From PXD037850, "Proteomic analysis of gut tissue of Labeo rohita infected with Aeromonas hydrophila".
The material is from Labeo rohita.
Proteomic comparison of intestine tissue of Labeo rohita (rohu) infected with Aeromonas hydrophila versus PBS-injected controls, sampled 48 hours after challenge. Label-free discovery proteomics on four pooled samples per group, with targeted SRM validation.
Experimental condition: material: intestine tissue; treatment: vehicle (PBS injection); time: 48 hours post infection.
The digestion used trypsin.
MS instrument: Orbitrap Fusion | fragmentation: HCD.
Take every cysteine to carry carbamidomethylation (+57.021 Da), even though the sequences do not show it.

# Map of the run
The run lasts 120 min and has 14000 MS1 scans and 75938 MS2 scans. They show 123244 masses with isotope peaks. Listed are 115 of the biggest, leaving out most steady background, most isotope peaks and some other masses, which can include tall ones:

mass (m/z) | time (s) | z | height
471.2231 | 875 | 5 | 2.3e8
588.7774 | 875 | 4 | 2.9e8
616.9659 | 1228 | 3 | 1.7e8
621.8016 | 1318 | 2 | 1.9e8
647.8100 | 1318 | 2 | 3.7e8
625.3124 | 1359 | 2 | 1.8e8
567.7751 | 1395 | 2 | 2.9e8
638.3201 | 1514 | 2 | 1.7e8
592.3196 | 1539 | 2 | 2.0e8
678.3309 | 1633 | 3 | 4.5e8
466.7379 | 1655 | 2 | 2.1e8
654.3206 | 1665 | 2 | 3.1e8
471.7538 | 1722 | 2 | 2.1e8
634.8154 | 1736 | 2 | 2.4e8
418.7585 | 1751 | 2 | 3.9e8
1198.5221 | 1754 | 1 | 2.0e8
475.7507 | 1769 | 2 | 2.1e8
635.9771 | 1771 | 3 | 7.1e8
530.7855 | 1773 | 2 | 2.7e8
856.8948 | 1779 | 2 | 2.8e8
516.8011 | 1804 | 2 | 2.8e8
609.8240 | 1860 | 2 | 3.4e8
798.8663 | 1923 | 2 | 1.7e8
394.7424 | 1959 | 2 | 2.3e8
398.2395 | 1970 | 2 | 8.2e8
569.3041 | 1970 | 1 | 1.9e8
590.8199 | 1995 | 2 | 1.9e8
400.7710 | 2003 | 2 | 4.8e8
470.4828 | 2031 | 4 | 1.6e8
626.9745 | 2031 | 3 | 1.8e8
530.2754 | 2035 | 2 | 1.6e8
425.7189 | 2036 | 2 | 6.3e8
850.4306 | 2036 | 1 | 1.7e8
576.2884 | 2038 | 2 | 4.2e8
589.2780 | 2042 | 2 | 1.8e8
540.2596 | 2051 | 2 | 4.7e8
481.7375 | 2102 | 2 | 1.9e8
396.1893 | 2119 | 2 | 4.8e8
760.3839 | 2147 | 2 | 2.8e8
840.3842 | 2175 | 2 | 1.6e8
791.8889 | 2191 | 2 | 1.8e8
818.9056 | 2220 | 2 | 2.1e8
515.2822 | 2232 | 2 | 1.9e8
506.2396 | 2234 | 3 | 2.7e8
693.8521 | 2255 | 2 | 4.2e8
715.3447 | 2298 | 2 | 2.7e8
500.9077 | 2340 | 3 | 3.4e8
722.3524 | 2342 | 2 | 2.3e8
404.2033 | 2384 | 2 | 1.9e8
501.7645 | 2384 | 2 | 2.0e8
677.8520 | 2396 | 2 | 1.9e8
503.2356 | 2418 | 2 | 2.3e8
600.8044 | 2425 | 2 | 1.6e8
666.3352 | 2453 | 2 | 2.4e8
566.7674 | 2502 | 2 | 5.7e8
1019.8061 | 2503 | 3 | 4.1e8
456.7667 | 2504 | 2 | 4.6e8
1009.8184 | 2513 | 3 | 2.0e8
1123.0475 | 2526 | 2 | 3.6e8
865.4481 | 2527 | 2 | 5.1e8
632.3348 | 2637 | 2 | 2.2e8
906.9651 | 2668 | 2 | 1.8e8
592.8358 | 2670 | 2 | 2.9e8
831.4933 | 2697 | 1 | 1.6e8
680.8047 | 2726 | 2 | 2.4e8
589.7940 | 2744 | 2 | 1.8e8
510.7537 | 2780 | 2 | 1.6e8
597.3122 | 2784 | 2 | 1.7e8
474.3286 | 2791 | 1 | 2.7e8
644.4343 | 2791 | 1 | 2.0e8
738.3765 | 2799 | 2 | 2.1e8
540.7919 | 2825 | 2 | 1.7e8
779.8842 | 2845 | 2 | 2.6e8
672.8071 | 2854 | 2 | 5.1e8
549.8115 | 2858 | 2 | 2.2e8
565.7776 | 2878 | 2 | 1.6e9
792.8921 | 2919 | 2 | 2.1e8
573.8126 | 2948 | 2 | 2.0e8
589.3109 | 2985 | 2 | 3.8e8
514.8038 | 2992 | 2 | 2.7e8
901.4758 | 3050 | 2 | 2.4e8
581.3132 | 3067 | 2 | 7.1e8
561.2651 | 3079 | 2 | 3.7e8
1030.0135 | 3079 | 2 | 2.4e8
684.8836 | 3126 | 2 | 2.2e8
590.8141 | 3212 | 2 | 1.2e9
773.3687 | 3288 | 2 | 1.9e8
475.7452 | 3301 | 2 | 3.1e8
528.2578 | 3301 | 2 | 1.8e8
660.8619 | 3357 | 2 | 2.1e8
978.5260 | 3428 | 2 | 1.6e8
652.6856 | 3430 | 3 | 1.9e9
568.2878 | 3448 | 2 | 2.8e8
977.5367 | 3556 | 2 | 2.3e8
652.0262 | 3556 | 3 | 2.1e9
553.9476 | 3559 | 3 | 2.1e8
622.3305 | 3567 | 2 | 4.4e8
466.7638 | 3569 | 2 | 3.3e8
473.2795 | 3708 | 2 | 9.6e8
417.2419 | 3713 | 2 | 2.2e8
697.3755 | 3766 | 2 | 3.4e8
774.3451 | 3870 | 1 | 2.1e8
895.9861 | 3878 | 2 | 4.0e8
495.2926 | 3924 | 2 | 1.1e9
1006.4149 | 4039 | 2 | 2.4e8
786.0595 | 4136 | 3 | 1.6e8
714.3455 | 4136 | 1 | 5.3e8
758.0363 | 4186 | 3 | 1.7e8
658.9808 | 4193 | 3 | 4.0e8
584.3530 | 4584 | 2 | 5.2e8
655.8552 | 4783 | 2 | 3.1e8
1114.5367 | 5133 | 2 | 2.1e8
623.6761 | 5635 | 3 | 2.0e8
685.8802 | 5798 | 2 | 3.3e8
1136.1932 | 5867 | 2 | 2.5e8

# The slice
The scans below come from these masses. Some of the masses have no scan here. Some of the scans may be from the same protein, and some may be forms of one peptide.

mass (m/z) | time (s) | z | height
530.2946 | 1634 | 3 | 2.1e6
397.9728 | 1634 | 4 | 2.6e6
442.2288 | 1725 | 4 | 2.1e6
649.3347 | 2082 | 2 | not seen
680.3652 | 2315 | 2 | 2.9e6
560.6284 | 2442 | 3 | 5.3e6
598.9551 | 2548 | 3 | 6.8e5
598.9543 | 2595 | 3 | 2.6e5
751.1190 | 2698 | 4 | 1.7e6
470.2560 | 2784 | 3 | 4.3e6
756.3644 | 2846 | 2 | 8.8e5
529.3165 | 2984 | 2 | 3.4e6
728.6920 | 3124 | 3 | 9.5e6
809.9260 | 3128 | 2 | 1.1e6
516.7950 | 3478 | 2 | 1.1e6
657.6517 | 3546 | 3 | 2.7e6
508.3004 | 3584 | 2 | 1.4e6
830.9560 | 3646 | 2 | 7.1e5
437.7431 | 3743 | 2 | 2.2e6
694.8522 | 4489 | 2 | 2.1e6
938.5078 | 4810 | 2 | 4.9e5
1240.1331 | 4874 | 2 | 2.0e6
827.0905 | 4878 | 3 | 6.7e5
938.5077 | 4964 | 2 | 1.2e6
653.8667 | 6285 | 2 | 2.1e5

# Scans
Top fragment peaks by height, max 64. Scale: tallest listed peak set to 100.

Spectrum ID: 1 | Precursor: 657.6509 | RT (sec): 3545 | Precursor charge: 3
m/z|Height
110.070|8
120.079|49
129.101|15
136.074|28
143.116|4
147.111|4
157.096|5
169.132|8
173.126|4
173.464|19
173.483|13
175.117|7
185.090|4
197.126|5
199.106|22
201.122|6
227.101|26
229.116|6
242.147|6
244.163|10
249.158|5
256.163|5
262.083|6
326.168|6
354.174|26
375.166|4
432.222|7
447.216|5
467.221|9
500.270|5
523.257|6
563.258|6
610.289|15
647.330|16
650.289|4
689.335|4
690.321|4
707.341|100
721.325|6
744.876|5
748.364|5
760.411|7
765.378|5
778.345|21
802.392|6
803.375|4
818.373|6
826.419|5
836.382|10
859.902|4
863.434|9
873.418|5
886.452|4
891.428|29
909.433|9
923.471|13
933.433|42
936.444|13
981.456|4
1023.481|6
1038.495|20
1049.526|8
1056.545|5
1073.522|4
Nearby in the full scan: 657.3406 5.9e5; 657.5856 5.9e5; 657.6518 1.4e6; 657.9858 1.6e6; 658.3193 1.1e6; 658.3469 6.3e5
Sequences that fit:
* YVYHSAGIFPEPSYQGR (0.99)
Protein: Sialoadhesin-like protein (ROHU_024845, A0A498MM79)
Peak labels:
- y6, 707.341
- immonium F, 120.079
- y8, 933.433
- b8, 891.428
- immonium Y, 136.074
- int PE, 227.101
- y6++, 354.174
- int PE-CO, 199.106
- b7, 778.345
- b9, 1038.495
- y5, 610.289
- y7, 836.382
- a8, 863.434
- y8++, 467.221
- immonium H, 110.070
- y1, 175.117
- int AGI, 242.147
- y7-H2O, 818.373
- y4, 523.257
- b4, 563.258
- b6, 721.325
- b8-H2O, 873.418
- int PS-CO, 157.096
- y6-NH3, 690.321
- b5, 650.289
- int PS, 185.090
- y6-H2O, 689.335

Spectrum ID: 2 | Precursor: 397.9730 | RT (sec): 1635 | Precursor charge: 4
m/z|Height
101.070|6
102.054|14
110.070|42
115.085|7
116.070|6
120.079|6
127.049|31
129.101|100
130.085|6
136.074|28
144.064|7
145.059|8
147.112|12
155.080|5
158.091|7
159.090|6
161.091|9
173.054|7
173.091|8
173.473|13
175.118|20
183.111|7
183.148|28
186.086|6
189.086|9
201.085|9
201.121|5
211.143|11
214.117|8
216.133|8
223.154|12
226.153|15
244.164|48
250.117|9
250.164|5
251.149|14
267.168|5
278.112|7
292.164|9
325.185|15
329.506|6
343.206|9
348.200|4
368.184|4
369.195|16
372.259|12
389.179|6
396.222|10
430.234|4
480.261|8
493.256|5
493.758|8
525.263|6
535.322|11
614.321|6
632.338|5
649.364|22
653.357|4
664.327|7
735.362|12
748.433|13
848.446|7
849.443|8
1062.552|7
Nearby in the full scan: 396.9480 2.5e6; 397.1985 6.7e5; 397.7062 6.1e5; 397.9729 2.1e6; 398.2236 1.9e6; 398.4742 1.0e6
Sequences that fit:
* TSKPLNAEVNYKPK (0.99)
Protein: Vascular cell adhesion protein 1 (H4Q32_009819, A0ABQ8MT92)
Peak labels:
- y1-H2O, 129.101
- y2, 244.164
- immonium Y, 136.074
- y5, 649.364
- y5++, 325.185
- y2-H2O, 226.153
- immonium E, 102.054
- y6, 748.433
- y1, 147.112
- y3, 372.259
- y4, 535.322
- b4-H2O, 396.222
- b2, 189.086
- a2, 161.091
- y9, 1062.552
- int PLNAE, 525.263
- y1-NH3, 130.085
- y5-NH3, 632.338
- y7-H2O++, 430.234
Another precursor seems to contribute: GDDTPLHLAASHGHR [z=4] - b2 173.054, y1 175.118, y3 369.195, y6 664.327, y7 735.362, y8 848.446

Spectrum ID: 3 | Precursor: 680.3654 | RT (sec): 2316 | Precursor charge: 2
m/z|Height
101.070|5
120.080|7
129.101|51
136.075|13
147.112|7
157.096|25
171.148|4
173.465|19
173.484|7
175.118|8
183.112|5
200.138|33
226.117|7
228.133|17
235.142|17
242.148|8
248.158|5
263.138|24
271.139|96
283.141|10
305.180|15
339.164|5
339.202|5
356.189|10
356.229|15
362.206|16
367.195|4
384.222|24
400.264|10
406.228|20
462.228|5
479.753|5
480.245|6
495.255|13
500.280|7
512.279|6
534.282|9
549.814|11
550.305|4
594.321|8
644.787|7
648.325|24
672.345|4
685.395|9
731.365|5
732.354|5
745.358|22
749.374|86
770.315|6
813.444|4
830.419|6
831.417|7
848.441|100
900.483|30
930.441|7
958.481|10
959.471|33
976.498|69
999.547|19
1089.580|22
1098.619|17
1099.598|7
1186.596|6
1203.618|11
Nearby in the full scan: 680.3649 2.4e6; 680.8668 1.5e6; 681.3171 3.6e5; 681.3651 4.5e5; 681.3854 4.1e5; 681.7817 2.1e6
Sequences that fit:
* GVNLQVTNQTGTK (0.99)
Protein: Sialoadhesin-like protein (ROHU_024845, A0A498MM79)
Peak labels:
- y8, 848.441
- b3, 271.139
- y7, 749.374
- y9, 976.498
- a2, 129.101
- int NL-CO, 200.138
- y9-NH3, 959.471
- b2, 157.096
- b4, 384.222
- y6, 648.325
- y10, 1089.580
- y4, 406.228
- int NL, 228.133
- a4, 356.229
- y3, 305.180
- b5-NH3, 495.255
- y11, 1203.618
- y9-H2O, 958.481
- int NLQ, 356.189
- y5, 534.282
- int LQ, 242.148
- b6-NH3, 594.321
- y1, 147.112
- y8-NH3, 831.417
- b5, 512.279
- y9-NH3++, 480.245
- y11-NH3, 1186.596
- y7-H2O, 731.365
- y2, 248.158
- y9-H2O++, 479.753
- immonium Q, 101.070
- b4-NH3, 367.195

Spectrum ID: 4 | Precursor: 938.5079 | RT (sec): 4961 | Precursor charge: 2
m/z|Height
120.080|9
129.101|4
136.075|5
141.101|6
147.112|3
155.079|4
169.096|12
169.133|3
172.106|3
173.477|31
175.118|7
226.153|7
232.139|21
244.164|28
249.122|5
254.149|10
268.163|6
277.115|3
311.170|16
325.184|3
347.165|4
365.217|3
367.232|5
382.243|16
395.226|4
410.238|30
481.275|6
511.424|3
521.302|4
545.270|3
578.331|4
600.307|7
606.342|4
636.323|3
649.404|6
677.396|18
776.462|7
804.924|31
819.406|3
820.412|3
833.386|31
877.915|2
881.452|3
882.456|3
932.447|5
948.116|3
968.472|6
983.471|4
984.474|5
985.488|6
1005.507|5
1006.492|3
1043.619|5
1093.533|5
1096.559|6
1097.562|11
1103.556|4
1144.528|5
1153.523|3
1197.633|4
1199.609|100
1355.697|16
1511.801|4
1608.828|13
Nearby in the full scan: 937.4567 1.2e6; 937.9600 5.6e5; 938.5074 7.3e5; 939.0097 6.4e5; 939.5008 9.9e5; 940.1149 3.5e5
Sequences that fit:
* APVPGVGVPGLVPGQGFN(deam)GR (0.99)
Protein: Elastin (ROHU_010773, A0A498LT79)
Peak labels:
- y12, 1199.609
- y17++, 804.924
- y8, 833.386
- int PGVGV, 410.238
- y2, 232.139
- b8, 677.396
- y14, 1355.697
- int PGVG, 311.170
- y17, 1608.828
- b2, 169.096
- int VPG, 254.149
- immonium F, 120.080
- y12++, 600.307
- y1, 175.118
- a2, 141.101
- a8, 649.404
- b3, 268.163
- y9, 932.447
- b12, 1043.619
- int VPGL, 367.232
- int PG, 155.079
- y16, 1511.801
- b6, 521.302
- y3, 347.165
- b7, 578.331
- b4, 365.217

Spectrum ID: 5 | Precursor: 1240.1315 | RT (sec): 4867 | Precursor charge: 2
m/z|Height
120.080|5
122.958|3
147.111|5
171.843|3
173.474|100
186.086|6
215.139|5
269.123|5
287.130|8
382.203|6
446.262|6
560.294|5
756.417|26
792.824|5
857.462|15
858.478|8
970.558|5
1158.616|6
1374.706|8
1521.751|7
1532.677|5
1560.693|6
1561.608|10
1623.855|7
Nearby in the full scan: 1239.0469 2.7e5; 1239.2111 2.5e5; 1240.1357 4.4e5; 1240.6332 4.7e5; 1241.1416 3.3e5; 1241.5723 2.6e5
Sequences that fit:
* GQTLLDQTTFTDTSITPVNEVAK (0.99)
Protein: Vascular cell adhesion protein 1 (H4Q32_009819, A0ABQ8MT92)
Peak labels:
- y7, 756.417
- y8, 857.462
- y13, 1374.706
- b3, 287.130
- y14, 1521.751
- b2, 186.086
- y11, 1158.616
- b4-H2O, 382.203
- y4, 446.262
- y5, 560.294
- b3-H2O, 269.123
- int TL, 215.139
- y9, 970.558
- immonium F, 120.080
- y1, 147.111

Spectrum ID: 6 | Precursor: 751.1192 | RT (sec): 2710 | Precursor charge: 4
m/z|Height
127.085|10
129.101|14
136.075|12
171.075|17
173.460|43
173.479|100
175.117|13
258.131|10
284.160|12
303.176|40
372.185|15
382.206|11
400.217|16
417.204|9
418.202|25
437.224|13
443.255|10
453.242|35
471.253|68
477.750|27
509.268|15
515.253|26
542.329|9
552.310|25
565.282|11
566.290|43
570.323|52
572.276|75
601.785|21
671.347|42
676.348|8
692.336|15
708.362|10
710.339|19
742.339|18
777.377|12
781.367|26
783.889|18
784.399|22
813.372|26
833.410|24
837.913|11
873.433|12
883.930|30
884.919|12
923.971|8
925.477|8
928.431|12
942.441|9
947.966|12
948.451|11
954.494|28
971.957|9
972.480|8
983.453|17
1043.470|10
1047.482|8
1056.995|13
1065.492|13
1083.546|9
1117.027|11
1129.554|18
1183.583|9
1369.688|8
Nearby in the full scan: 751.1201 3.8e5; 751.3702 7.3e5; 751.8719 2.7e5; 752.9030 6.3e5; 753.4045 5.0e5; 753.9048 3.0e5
Sequences that fit: none found

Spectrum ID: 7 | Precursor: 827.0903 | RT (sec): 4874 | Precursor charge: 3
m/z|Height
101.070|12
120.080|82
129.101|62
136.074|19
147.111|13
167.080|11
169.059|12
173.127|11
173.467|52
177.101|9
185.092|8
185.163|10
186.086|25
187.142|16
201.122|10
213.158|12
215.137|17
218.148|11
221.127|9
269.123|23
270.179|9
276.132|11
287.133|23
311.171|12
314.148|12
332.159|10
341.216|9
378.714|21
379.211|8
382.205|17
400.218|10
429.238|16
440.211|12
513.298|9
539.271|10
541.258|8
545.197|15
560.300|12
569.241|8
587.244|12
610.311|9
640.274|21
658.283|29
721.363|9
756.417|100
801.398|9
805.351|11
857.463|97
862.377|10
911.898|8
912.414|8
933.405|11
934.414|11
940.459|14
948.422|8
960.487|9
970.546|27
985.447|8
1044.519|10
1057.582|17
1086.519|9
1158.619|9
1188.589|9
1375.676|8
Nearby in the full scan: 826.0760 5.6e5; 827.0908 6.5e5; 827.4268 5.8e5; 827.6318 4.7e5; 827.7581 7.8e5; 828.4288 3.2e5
Same neutral mass as scan 5, at another charge and at about the same time. Shared peaks include scan 5's b2, b3, y1, y5, y7, y8, y9 and y11.
Sequences that fit:
* GQTLLDQTTFTDTSITPVNEVAK (0.99)
Protein: Vascular cell adhesion protein 1 (H4Q32_009819, A0ABQ8MT92)
Peak labels:
- y7, 756.417
- y8, 857.463
- immonium F, 120.080
- y1-H2O, 129.101
- y9, 970.546
- b2, 186.086
- b3, 287.133
- b3-H2O, 269.123
- y7++, 378.714
- int TL, 215.137
- b4-H2O, 382.205
- y10, 1057.582
- y8++, 429.238
- int TL-CO, 187.142
- b9-H2O, 940.459
- y1, 147.111
- immonium Q, 101.070
- int PVNE, 440.211
- b2-NH3, 169.059
- int PVN, 311.171
- y5, 560.300
- y2, 218.148
- y2-NH3, 201.122
- b4, 400.218
- b6-H2O, 610.311
- b11-H2O, 1188.589
- b5, 513.298
- y11, 1158.619

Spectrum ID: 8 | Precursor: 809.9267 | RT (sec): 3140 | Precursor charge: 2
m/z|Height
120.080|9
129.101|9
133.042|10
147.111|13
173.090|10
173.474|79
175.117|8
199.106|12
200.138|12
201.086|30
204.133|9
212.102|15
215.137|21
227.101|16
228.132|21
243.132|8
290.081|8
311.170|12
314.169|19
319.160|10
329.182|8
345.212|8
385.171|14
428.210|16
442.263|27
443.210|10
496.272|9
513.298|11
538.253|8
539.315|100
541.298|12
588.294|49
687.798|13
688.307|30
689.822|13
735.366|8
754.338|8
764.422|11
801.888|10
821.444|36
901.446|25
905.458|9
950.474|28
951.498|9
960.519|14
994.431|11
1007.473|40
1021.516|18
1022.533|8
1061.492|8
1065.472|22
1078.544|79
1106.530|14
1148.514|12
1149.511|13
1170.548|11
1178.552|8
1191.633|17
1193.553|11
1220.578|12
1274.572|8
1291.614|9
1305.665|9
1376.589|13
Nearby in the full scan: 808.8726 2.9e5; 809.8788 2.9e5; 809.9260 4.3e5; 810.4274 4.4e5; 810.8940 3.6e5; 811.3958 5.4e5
Sequences that fit:
* AELNLGAEGPQPPPTK (0.99)
Protein: Vascular cell adhesion protein 1 (H4Q32_009819, A0ABQ8MT92)
Peak labels:
- y5, 539.315
- y11, 1078.544
- y8, 821.444
- b2, 201.086
- y9, 950.474
- y4, 442.263
- b3, 314.169
- y10, 1021.516
- y12, 1191.633
- b4, 428.210
- y1, 147.111
- b5, 541.298
- y7, 764.422
- a5, 513.298
- a2, 173.090
- y1-H2O, 129.101
- y13, 1305.665
- y3, 345.212
Another precursor seems to contribute: LEAEIANMKDEMAR [z=2] - y1 175.117, b2 243.132, b4 443.210, y8 994.431, y9 1065.472, y10 1178.552

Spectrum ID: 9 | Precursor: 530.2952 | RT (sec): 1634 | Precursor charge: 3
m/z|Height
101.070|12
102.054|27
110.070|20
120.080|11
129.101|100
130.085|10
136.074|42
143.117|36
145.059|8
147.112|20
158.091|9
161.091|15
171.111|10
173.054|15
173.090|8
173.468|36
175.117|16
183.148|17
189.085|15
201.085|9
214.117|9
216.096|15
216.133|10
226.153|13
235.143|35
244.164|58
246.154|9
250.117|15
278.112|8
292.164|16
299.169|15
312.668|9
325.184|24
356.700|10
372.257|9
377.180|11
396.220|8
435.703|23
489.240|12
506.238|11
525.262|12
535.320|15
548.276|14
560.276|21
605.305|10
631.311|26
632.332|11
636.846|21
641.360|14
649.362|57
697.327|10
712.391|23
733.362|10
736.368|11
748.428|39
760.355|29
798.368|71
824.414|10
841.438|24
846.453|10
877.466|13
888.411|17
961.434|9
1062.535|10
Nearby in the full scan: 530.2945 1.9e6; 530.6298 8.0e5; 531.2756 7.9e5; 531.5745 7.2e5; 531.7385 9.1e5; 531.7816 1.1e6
Same neutral mass as scan 2, at another charge and at about the same time. The peaks in common include that scan's b2, y1, y2, y3, y4, y5, y5++ and y6.
Sequences that fit:
* TSKPLNAEVNYKPK (0.99)
Protein: Vascular cell adhesion protein 1 (H4Q32_009819, A0ABQ8MT92)
Peak labels:
- y1-H2O, 129.101
- y2, 244.164
- y5, 649.362
- immonium Y, 136.074
- y6, 748.428
- immonium E, 102.054
- b8, 841.438
- y5++, 325.184
- b7, 712.391
- y11++, 636.846
- y1, 147.112
- a2, 161.091
- y4, 535.320
- b3-H2O, 299.169
- b2, 189.085
- b6, 641.360
- y7, 877.466
- y2-H2O, 226.153
- int PLNAE, 525.262
- y5-NH3, 632.332
- int VNY, 377.180
- y1-NH3, 130.085
- b8-NH3, 824.414
- b7++, 356.700
- y3, 372.257
- b6-NH3++, 312.668
- b4-H2O, 396.220

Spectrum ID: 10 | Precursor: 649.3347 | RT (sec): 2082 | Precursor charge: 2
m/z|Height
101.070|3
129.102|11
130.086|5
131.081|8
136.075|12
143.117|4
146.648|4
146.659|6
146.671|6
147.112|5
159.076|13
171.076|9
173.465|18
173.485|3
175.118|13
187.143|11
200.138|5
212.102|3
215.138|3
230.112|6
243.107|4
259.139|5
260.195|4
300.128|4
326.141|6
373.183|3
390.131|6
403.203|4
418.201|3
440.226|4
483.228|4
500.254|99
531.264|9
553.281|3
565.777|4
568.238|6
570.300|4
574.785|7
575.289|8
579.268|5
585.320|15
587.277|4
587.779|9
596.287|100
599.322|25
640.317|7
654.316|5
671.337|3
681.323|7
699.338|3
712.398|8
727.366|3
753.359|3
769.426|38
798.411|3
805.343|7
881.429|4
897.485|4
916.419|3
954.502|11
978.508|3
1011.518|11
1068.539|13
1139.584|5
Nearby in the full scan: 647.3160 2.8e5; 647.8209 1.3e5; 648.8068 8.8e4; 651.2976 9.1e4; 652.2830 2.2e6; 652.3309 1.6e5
Sequences that fit:
* SAAGGGQGLVPGGGGR (0.99)
Protein: Elastin (ROHU_010773, A0A498LT79)
Peak labels:
- y6, 500.254
- y9, 769.426
- y7, 599.322
- y13, 1068.539
- b2, 159.076
- y1, 175.118
- y11, 954.502
- y12, 1011.518
- y8, 712.398
- a2, 131.081
- b9-H2O, 681.323
- b5-H2O, 326.141
- b3, 230.112
- b8-H2O, 568.238
- y14, 1139.584
- y10, 897.485
- y6-NH3, 483.228
- int GGQ, 243.107
- int GGGQ, 300.128
- y5, 403.203
- y14++, 570.300
- b10, 798.411
- b9, 699.338
- immonium Q, 101.070
- b3-H2O, 212.102

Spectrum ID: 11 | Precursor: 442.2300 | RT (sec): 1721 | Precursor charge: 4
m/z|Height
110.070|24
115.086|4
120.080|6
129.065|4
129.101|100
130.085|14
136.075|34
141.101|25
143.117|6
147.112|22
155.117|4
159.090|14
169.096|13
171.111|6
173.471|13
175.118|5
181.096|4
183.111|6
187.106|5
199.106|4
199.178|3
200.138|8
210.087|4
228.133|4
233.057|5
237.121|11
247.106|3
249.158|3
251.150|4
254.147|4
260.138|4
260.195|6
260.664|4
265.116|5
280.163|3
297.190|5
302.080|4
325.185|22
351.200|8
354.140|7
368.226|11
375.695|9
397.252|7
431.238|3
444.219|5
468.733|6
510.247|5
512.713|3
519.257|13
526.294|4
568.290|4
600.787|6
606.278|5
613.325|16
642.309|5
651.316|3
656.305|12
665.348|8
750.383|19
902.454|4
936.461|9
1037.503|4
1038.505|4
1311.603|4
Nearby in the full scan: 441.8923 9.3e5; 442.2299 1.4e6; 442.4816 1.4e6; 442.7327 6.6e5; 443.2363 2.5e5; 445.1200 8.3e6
Sequences that fit:
* AKPAPTYTWHSEHLK (0.99)
Protein: Vascular cell adhesion protein 1 (H4Q32_009819, A0ABQ8MT92)
Peak labels:
- y1-H2O, 129.101
- immonium Y, 136.075
- int PA-CO, 141.101
- immonium H, 110.070
- y1, 147.112
- y6, 750.383
- y5, 613.325
- immonium W, 159.090
- y1-NH3, 130.085
- int PA, 169.096
- y8++, 519.257
- b4, 368.226
- int TY-CO, 237.121
- y6++, 375.695
- y7, 936.461
- b4-NH3, 351.200
- b2, 200.138
- y3, 397.252
- int HSE, 354.140
- y7++, 468.733
- b2-NH3, 183.111
- y2, 260.195
- y9++, 600.787
- int PT-CO, 171.111
- y8-H2O++, 510.247
- y10-H2O++, 642.309
- int TY, 265.116
- b3, 297.190
- y4, 526.294
- y8 isotope, 1038.505
- int PT, 199.106
- int HL, 251.150
- y8, 1037.503
- int PT-H2O, 181.096
- int TY-H2O, 247.106
- b3-NH3, 280.163
- y10++, 651.316

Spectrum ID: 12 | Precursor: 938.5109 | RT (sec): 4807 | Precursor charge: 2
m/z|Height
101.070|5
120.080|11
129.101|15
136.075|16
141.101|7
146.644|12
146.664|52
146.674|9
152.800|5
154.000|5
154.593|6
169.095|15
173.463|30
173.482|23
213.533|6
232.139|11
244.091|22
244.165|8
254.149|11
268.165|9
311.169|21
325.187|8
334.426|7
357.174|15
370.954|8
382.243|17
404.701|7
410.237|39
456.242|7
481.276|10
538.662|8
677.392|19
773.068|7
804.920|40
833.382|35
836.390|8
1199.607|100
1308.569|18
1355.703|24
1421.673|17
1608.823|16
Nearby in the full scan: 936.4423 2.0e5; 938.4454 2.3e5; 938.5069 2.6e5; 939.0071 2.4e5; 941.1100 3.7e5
Same precursor as scan 4, but 3 min earlier. Shared peaks include that scan's b3, b8, y2, y8, y12, y14, y17 and y17++.
Sequences that fit:
* APVPGVGVPGLVPGQGFN(deam)GR (0.75)
Protein: Elastin (ROHU_010773, A0A498LT79), if the peptide is right
Peak labels:
- y12, 1199.607
- y17++, 804.920
- int PGVGV, 410.237
- y8, 833.382
- y14, 1355.703
- int PGVG, 311.169
- b8, 677.392
- y17, 1608.823
- b2, 169.095
- immonium F, 120.080
- y2, 232.139
- int VPG, 254.149
- b3, 268.165
- a2, 141.101
- immonium Q, 101.070

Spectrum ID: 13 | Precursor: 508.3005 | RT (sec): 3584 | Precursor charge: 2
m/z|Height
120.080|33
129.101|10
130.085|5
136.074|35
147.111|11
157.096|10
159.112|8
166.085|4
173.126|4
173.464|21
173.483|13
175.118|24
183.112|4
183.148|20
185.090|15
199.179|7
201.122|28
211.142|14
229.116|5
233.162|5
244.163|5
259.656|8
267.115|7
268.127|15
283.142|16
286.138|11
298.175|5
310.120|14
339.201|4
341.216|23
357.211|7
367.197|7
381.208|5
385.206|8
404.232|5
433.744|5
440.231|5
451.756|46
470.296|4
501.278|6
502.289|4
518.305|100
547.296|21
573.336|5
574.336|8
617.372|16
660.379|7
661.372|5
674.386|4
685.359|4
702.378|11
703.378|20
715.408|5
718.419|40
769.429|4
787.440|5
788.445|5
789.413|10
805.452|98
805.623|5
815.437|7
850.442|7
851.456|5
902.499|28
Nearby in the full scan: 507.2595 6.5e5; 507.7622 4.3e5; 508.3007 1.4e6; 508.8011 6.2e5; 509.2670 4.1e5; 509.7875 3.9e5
Sequences that fit:
* LPSTVPVFR (0.99)
Protein: a variant or close relative of Vascular cell adhesion protein 1 (H4Q32_009819, A0ABQ8MT92)
Peak labels:
- y4, 518.305
- y7, 805.452
- y8++, 451.756
- y6, 718.419
- immonium F, 120.080
- y8, 902.499
- int TV, 201.122
- y1, 175.118
- a2, 183.148
- y5, 617.372
- int PST-H2O, 268.127
- int PS, 185.090
- b2, 211.142
- int PST, 286.138
- int PS-CO, 157.096
- int PSTV, 385.206
- y4++, 259.656
- y4-NH3, 501.278
- b3, 298.175
- b4-H2O, 381.208
- y7-H2O isotope, 788.445
- y7-H2O, 787.440
- int TV-H2O, 183.112
- int TV-CO, 173.126

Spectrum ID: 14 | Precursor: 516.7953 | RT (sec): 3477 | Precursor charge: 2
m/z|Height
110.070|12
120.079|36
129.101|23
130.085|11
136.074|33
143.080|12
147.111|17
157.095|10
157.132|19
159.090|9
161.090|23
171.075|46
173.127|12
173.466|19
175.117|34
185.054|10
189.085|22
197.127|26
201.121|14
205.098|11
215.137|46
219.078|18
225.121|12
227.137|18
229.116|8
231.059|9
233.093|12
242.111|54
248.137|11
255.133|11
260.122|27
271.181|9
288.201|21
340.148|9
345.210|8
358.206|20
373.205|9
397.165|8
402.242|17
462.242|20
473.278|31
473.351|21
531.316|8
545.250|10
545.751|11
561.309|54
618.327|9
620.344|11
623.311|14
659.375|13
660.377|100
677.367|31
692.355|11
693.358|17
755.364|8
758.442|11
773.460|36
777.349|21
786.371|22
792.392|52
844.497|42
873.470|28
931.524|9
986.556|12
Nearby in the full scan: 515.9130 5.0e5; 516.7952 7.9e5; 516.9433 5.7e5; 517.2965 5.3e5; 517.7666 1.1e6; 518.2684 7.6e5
Sequences that fit:
* TSAIVVTWR (0.99)
Protein: Vascular cell adhesion protein 1 (H4Q32_009819, A0ABQ8MT92)
Peak labels:
- y5, 660.377
- b3-H2O, 242.111
- y4, 561.309
- b2-H2O, 171.075
- y7, 844.497
- y6, 773.460
- y1, 175.117
- b3, 260.122
- a2, 161.090
- b2, 189.085
- y3, 462.242
- y8, 931.524
- immonium W, 159.090
- b4, 373.205
- a4, 345.210

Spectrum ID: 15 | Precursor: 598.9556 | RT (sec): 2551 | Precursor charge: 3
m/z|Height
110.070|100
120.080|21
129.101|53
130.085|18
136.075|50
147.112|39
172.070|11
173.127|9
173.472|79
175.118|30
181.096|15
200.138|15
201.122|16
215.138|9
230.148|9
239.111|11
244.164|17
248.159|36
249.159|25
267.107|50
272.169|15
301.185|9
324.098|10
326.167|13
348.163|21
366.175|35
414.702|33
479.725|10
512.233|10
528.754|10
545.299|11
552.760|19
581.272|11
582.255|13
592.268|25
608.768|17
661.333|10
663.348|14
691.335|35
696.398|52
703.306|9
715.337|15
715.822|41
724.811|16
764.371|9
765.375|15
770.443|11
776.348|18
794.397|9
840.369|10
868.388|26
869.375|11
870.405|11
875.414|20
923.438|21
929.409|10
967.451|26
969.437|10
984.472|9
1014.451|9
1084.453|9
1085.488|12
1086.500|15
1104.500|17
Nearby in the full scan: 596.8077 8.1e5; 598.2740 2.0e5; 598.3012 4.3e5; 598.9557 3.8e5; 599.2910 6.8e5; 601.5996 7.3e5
Sequences that fit:
* HEVPEVHVECMTVTK (0.99)
Protein: Kininogen-1 (H4Q32_000042, A0ABQ8LHH9)
Peak labels:
- immonium H, 110.070
- y1-H2O, 129.101
- b2, 267.107
- y1, 147.112
- y2, 248.159
- b6, 691.335
- b3, 366.175
- b7++, 414.702
- y8, 967.451
- y7, 868.388
- b5, 592.268
- b3-H2O, 348.163
- y9++, 552.760
- y1-NH3, 130.085
- y9, 1104.500
- b10++, 608.768
- int TV, 201.122
- b12++, 724.811
- y12++, 715.337
- y9-H2O, 1086.500
- int EVP, 326.167
- a2, 239.111
- b9++, 528.754
- int TV-CO, 173.127
- y2-H2O, 230.148

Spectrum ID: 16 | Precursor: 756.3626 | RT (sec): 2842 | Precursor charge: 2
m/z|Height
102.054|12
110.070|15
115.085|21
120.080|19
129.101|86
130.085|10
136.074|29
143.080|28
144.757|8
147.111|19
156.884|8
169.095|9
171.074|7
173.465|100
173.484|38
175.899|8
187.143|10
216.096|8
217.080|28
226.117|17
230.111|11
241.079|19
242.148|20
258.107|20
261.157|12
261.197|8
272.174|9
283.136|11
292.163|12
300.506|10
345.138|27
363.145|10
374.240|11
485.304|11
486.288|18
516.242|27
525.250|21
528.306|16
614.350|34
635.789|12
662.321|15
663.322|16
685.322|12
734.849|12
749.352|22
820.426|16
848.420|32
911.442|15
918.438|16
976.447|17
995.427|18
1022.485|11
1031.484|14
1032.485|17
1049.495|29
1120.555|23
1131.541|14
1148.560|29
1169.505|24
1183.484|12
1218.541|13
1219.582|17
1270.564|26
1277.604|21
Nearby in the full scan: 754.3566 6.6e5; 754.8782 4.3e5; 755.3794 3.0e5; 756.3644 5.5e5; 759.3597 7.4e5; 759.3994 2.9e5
Sequences that fit:
* (carb)-VVTEECHPLQEK (0.85)
Protein: Kininogen-1 (H4Q32_000042, A0ABQ8LHH9)
Peak labels:
- y1-H2O, 129.101
- y5, 614.350
- b1, 143.080
- y10, 1270.564
- y9, 1169.505
- a1, 115.085
- b2, 242.148
- y1, 147.111
- b8, 995.427
- immonium H, 110.070
- y7, 911.442
- b10-H2O, 1218.541
- y10++, 635.789
- immonium E, 102.054
- y11++, 685.322
- y8-H2O, 1022.485
- y1-NH3, 130.085
Another precursor seems to contribute: RNDLYSVNSVQES [z=2] - b5 662.321, b6 749.352, b7 848.420, b9 1049.495, b10 1148.560

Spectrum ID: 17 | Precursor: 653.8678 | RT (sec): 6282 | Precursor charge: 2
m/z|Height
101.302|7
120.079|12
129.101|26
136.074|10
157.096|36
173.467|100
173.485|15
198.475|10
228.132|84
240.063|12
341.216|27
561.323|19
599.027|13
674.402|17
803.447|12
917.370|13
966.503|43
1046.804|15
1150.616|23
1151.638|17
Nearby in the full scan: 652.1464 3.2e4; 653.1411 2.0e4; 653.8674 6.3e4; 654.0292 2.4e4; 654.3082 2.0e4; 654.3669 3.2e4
Sequences that fit:
* (carb)-LALYEILEATK (0.85)
Protein: Kininogen-1 (H4Q32_000042, A0ABQ8LHH9)
Peak labels:
- b2, 228.132
- y8, 966.503
- b1, 157.096
- b3, 341.216
- a1, 129.101
- y10, 1150.616
- y5, 561.323
- y6, 674.402
- y7, 803.447
- immonium Y, 136.074

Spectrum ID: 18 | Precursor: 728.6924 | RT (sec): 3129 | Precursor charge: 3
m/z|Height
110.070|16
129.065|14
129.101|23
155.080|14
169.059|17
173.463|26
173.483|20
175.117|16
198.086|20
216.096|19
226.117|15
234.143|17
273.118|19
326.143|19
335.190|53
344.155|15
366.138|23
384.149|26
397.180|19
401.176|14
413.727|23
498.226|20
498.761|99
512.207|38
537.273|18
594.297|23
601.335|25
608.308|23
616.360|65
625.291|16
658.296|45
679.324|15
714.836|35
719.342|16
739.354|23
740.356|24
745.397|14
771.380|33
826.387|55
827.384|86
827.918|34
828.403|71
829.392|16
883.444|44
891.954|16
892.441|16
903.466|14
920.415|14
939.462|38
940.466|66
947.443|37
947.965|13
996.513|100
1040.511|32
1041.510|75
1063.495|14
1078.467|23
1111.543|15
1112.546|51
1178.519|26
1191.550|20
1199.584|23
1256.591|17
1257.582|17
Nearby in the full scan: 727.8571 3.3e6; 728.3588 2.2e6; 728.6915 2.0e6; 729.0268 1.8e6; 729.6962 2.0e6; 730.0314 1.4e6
Sequences that fit:
* EGSQQLLLHDCSAEPAITSK (0.99)
Protein: Kininogen-1 (H4Q32_000042, A0ABQ8LHH9)
Peak labels:
- y6, 616.360
- y3, 335.190
- y12++, 658.296
- y16-NH3++, 883.444
- b5-H2O, 512.207
- y13++, 714.836
- y15++, 827.918
- y14++, 771.380
- b4-H2O, 384.149
- y11, 1178.519
- y1-H2O, 129.101
- b7-NH3, 739.354
- int GSQ, 273.118
- y2, 234.143
- b2-H2O, 169.059
- y16++, 891.954
- b6-H2O, 625.291
- immonium H, 110.070
- y7, 745.397
- y9, 903.466
- y10, 1063.495
- int GSQQ, 401.176
Another precursor seems to contribute: AGAGSATLSMAYAGAR [z=2] - b2 129.065, y1 175.117, b5 344.155, y5 537.273, y6 608.308, y9 939.462, y10 1040.511, y11 1111.543

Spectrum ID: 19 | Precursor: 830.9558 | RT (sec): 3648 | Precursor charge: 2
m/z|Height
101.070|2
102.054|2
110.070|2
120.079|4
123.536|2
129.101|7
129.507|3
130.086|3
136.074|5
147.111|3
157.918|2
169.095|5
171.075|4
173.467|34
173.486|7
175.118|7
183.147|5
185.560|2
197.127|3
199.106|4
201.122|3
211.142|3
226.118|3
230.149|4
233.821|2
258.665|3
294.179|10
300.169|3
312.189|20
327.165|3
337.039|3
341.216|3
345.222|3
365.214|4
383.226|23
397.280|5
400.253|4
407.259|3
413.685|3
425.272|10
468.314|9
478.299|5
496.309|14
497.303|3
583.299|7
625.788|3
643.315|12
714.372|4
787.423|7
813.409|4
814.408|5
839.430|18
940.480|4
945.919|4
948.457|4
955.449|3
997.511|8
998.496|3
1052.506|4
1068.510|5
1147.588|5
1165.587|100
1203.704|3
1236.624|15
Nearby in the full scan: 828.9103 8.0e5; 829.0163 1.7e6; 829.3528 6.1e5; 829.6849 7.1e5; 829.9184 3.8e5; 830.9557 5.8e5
Sequences that fit:
* LPTLAPAGTPVPGGEQR (0.99)
Protein: Elastin (ROHU_010773, A0A498LT79)
Peak labels:
- y12, 1165.587
- int PTLA, 383.226
- b3, 312.189
- y8, 839.430
- y13, 1236.624
- b5, 496.309
- y6, 643.315
- b3-H2O, 294.179
- b4, 425.272
- a5, 468.314
- y12++, 583.299
- y1, 175.118
- a2, 183.147
- y12-H2O, 1147.588
- a4, 397.280
- b5-H2O, 478.299
- int AP, 169.095
- int PT, 199.106
- y9, 940.480
- b2, 211.142
- int PAG, 226.118
- b4-H2O, 407.259
- int PV, 197.127
- int PAGT, 327.165
- immonium Q, 101.070
- immonium E, 102.054

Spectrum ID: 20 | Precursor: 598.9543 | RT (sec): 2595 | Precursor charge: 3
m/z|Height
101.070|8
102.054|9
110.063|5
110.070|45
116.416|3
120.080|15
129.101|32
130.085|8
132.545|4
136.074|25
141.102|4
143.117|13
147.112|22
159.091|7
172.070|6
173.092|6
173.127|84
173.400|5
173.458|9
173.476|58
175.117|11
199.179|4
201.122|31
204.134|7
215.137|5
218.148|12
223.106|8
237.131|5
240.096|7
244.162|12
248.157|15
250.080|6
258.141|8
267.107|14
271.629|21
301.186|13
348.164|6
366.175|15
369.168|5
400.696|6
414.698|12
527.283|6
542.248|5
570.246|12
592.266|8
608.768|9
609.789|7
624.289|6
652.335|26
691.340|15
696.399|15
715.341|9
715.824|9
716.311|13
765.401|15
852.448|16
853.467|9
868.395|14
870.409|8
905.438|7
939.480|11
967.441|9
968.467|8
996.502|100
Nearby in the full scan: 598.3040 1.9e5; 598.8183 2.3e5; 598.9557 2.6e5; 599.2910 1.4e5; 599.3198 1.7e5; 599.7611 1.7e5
Same precursor as scan 15. Recurring here: scan 15's b6, b7++, b10++, y1, y2, y7, y8 and y12++.
Sequences that fit:
* HEVPEVHVECMTVTK (0.99)
Protein: Kininogen-1 (H4Q32_000042, A0ABQ8LHH9)
Peak labels:
- immonium H, 110.070
- y1-H2O, 129.101
- y1, 147.112
- b6, 691.340
- b3, 366.175
- y2, 248.157
- b2, 267.107
- y7, 868.395
- b7++, 414.698
- b10++, 608.768
- y12++, 715.341
- immonium E, 102.054
- b12-H2O++, 715.824
- y8, 967.441
- b5, 592.266
- y1-NH3, 130.085
- b3-H2O, 348.164

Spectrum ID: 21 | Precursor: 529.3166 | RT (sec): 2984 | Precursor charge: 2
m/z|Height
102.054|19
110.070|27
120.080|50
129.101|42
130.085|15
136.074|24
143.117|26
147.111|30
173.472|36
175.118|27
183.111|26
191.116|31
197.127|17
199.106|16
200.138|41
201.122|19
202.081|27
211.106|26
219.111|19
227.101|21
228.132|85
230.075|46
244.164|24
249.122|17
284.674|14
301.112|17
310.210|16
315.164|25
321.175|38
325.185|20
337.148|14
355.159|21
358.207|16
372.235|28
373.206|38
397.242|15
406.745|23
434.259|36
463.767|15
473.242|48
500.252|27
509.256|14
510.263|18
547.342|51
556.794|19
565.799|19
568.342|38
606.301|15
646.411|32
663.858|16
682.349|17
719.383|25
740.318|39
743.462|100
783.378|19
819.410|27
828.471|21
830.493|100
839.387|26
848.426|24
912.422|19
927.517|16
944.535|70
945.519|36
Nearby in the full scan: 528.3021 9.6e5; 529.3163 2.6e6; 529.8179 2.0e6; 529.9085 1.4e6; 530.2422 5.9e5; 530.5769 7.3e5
Sequences that fit:
* INSPVLLSSK (0.99)
Protein: Vascular cell adhesion protein 1 (H4Q32_009819, A0ABQ8MT92)
Peak labels:
- y7, 743.462
- y8, 830.493
- b2, 228.132
- y9, 944.535
- y5, 547.342
- y1-H2O, 129.101
- a2, 200.138
- y3, 321.175
- y4, 434.259
- y6, 646.411
- y1, 147.111
- y7++, 372.235
- b2-NH3, 211.106
- b3, 315.164
- y8-H2O++, 406.745
- int PVL, 310.210
- y9-NH3, 927.517
- y1-NH3, 130.085
- int SPVL, 397.242
- y9-H2O++, 463.767

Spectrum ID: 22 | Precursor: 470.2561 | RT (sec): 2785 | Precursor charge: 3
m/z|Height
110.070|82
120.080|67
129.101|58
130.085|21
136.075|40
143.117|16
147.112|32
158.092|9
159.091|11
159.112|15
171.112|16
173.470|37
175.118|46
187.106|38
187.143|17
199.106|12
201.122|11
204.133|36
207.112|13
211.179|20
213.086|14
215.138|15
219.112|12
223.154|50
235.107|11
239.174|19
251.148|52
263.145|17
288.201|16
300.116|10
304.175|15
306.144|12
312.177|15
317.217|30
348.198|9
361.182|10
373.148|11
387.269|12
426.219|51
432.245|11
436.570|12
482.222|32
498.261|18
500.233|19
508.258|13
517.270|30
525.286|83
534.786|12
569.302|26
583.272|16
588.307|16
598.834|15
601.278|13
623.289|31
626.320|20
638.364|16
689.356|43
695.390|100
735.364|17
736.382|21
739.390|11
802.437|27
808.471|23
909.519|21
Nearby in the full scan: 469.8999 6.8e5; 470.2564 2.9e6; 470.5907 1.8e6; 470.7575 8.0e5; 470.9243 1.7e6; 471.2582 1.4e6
Sequences that fit:
* TPDSVTIGIVNHR (0.99)
Protein: Vascular cell adhesion protein 1 (H4Q32_009819, A0ABQ8MT92)
Peak labels:
- y6, 695.390
- y4, 525.286
- immonium H, 110.070
- y3, 426.219
- y1, 175.118
- b5-H2O, 482.222
- y7, 808.471
- y8, 909.519
- b5, 500.233
- y4++, 263.145
- y5, 638.364
- b6-H2O, 583.272
- a2, 171.112
- y2, 312.177
- b6, 601.278
- y4-NH3, 508.258
- b2, 199.106
- y12+++, 436.570
- int PDS, 300.116
- y6++, 348.198
- y1-NH3, 158.092

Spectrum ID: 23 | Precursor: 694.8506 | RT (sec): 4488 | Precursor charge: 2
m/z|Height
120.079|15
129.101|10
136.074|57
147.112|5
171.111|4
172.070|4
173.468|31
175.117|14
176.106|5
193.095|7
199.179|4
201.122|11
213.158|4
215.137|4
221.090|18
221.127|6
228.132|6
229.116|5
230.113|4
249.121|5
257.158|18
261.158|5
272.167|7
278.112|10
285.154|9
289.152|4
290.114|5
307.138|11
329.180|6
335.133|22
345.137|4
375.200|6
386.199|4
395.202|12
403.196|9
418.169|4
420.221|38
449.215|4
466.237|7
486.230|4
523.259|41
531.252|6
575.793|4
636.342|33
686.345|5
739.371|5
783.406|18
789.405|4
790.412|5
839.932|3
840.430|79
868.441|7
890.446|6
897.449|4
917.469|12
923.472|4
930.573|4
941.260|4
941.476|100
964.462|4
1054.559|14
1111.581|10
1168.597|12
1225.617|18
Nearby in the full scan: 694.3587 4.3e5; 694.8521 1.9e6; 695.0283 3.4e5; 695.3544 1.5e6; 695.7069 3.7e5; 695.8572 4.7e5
Sequences that fit:
* YGGGLTGFLGAGYR (0.99)
Protein: Elastin (ROHU_010773, A0A498LT79)
Peak labels:
- y9, 941.476
- y8, 840.430
- immonium Y, 136.074
- y5, 523.259
- y6, 636.342
- b4, 335.133
- y13, 1225.617
- y7, 783.406
- b2, 221.090
- immonium F, 120.079
- y1, 175.117
- y10, 1054.559
- y3, 395.202
- y12, 1168.597
- a4, 307.138
- y11, 1111.581
- b3, 278.112
- int GGGL, 285.154
- a2, 193.095
- y4, 466.237
- int GFLG, 375.200
- int GGL, 228.132
- int GGLT, 329.180
- b6-H2O, 531.252
- int FL, 261.158
- int LT, 215.137
- int GGG, 172.070
- int GL, 171.111
- y4-NH3, 449.215

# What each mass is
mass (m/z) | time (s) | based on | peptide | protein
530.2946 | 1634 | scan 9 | TSKPLNAEVNYKPK | Vascular cell adhesion protein 1 (A0ABQ8MT92)
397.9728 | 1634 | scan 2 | TSKPLNAEVNYKPK | Vascular cell adhesion protein 1 (A0ABQ8MT92)
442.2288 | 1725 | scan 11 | AKPAPTYTWHSEHLK | Vascular cell adhesion protein 1 (A0ABQ8MT92)
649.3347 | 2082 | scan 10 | SAAGGGQGLVPGGGGR | Elastin (A0A498LT79)
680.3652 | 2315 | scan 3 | GVNLQVTNQTGTK | Sialoadhesin-like protein (A0A498MM79)
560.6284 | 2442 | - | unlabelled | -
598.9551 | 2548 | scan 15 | HEVPEVHVECMTVTK | Kininogen-1 (A0ABQ8LHH9)
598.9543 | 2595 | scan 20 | HEVPEVHVECMTVTK | Kininogen-1 (A0ABQ8LHH9)
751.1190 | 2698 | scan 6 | unlabelled | -
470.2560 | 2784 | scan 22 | TPDSVTIGIVNHR | Vascular cell adhesion protein 1 (A0ABQ8MT92)
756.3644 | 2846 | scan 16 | (carb)-VVTEECHPLQEK | Kininogen-1 (A0ABQ8LHH9)
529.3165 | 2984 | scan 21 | INSPVLLSSK | Vascular cell adhesion protein 1 (A0ABQ8MT92)
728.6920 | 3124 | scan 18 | EGSQQLLLHDCSAEPAITSK | Kininogen-1 (A0ABQ8LHH9)
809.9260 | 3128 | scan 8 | AELNLGAEGPQPPPTK | Vascular cell adhesion protein 1 (A0ABQ8MT92)
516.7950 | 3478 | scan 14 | TSAIVVTWR | Vascular cell adhesion protein 1 (A0ABQ8MT92)
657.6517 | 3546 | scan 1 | YVYHSAGIFPEPSYQGR | Sialoadhesin-like protein (A0A498MM79)
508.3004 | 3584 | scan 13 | LPSTVPVFR | a variant or close relative of Vascular cell adhesion protein 1 (A0ABQ8MT92)
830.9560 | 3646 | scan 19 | LPTLAPAGTPVPGGEQR | Elastin (A0A498LT79)
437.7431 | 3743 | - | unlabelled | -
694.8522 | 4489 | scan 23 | YGGGLTGFLGAGYR | Elastin (A0A498LT79)
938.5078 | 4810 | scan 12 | APVPGVGVPGLVPGQGFN(deam)GR (uncertain) | Elastin (A0A498LT79), if the peptide is right
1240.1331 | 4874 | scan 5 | GQTLLDQTTFTDTSITPVNEVAK | Vascular cell adhesion protein 1 (A0ABQ8MT92)
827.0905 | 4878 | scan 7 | GQTLLDQTTFTDTSITPVNEVAK | Vascular cell adhesion protein 1 (A0ABQ8MT92)
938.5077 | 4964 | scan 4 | APVPGVGVPGLVPGQGFN(deam)GR | Elastin (A0A498LT79)
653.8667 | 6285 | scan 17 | (carb)-LALYEILEATK | Kininogen-1 (A0ABQ8LHH9)

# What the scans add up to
- Scans 1 and 3: 2 peptides of Sialoadhesin-like protein (ROHU_024845, A0A498MM79). These scans cover residues 101-117 and 162-174 of its 243 residues.
- Scans 2, 5, 7, 8, 9, 11, 13, 14, 21 and 22: 8 peptides of Vascular cell adhesion protein 1 (H4Q32_009819, A0ABQ8MT92) or of its close relatives.
- Scans 4, 10, 19 and 23: 4 peptides of Elastin (ROHU_010773, A0A498LT79). These scans cover residues 281-300, 316-331, 666-682 and 774-787 of its 802 residues. Scan 12 may belong here too.
- Scans 15, 16, 17, 18 and 20: 4 peptides of Kininogen-1 (H4Q32_000042, A0ABQ8LHH9). These scans cover residues 56-66, 118-137, 212-223 and 240-254 of its 345 residues.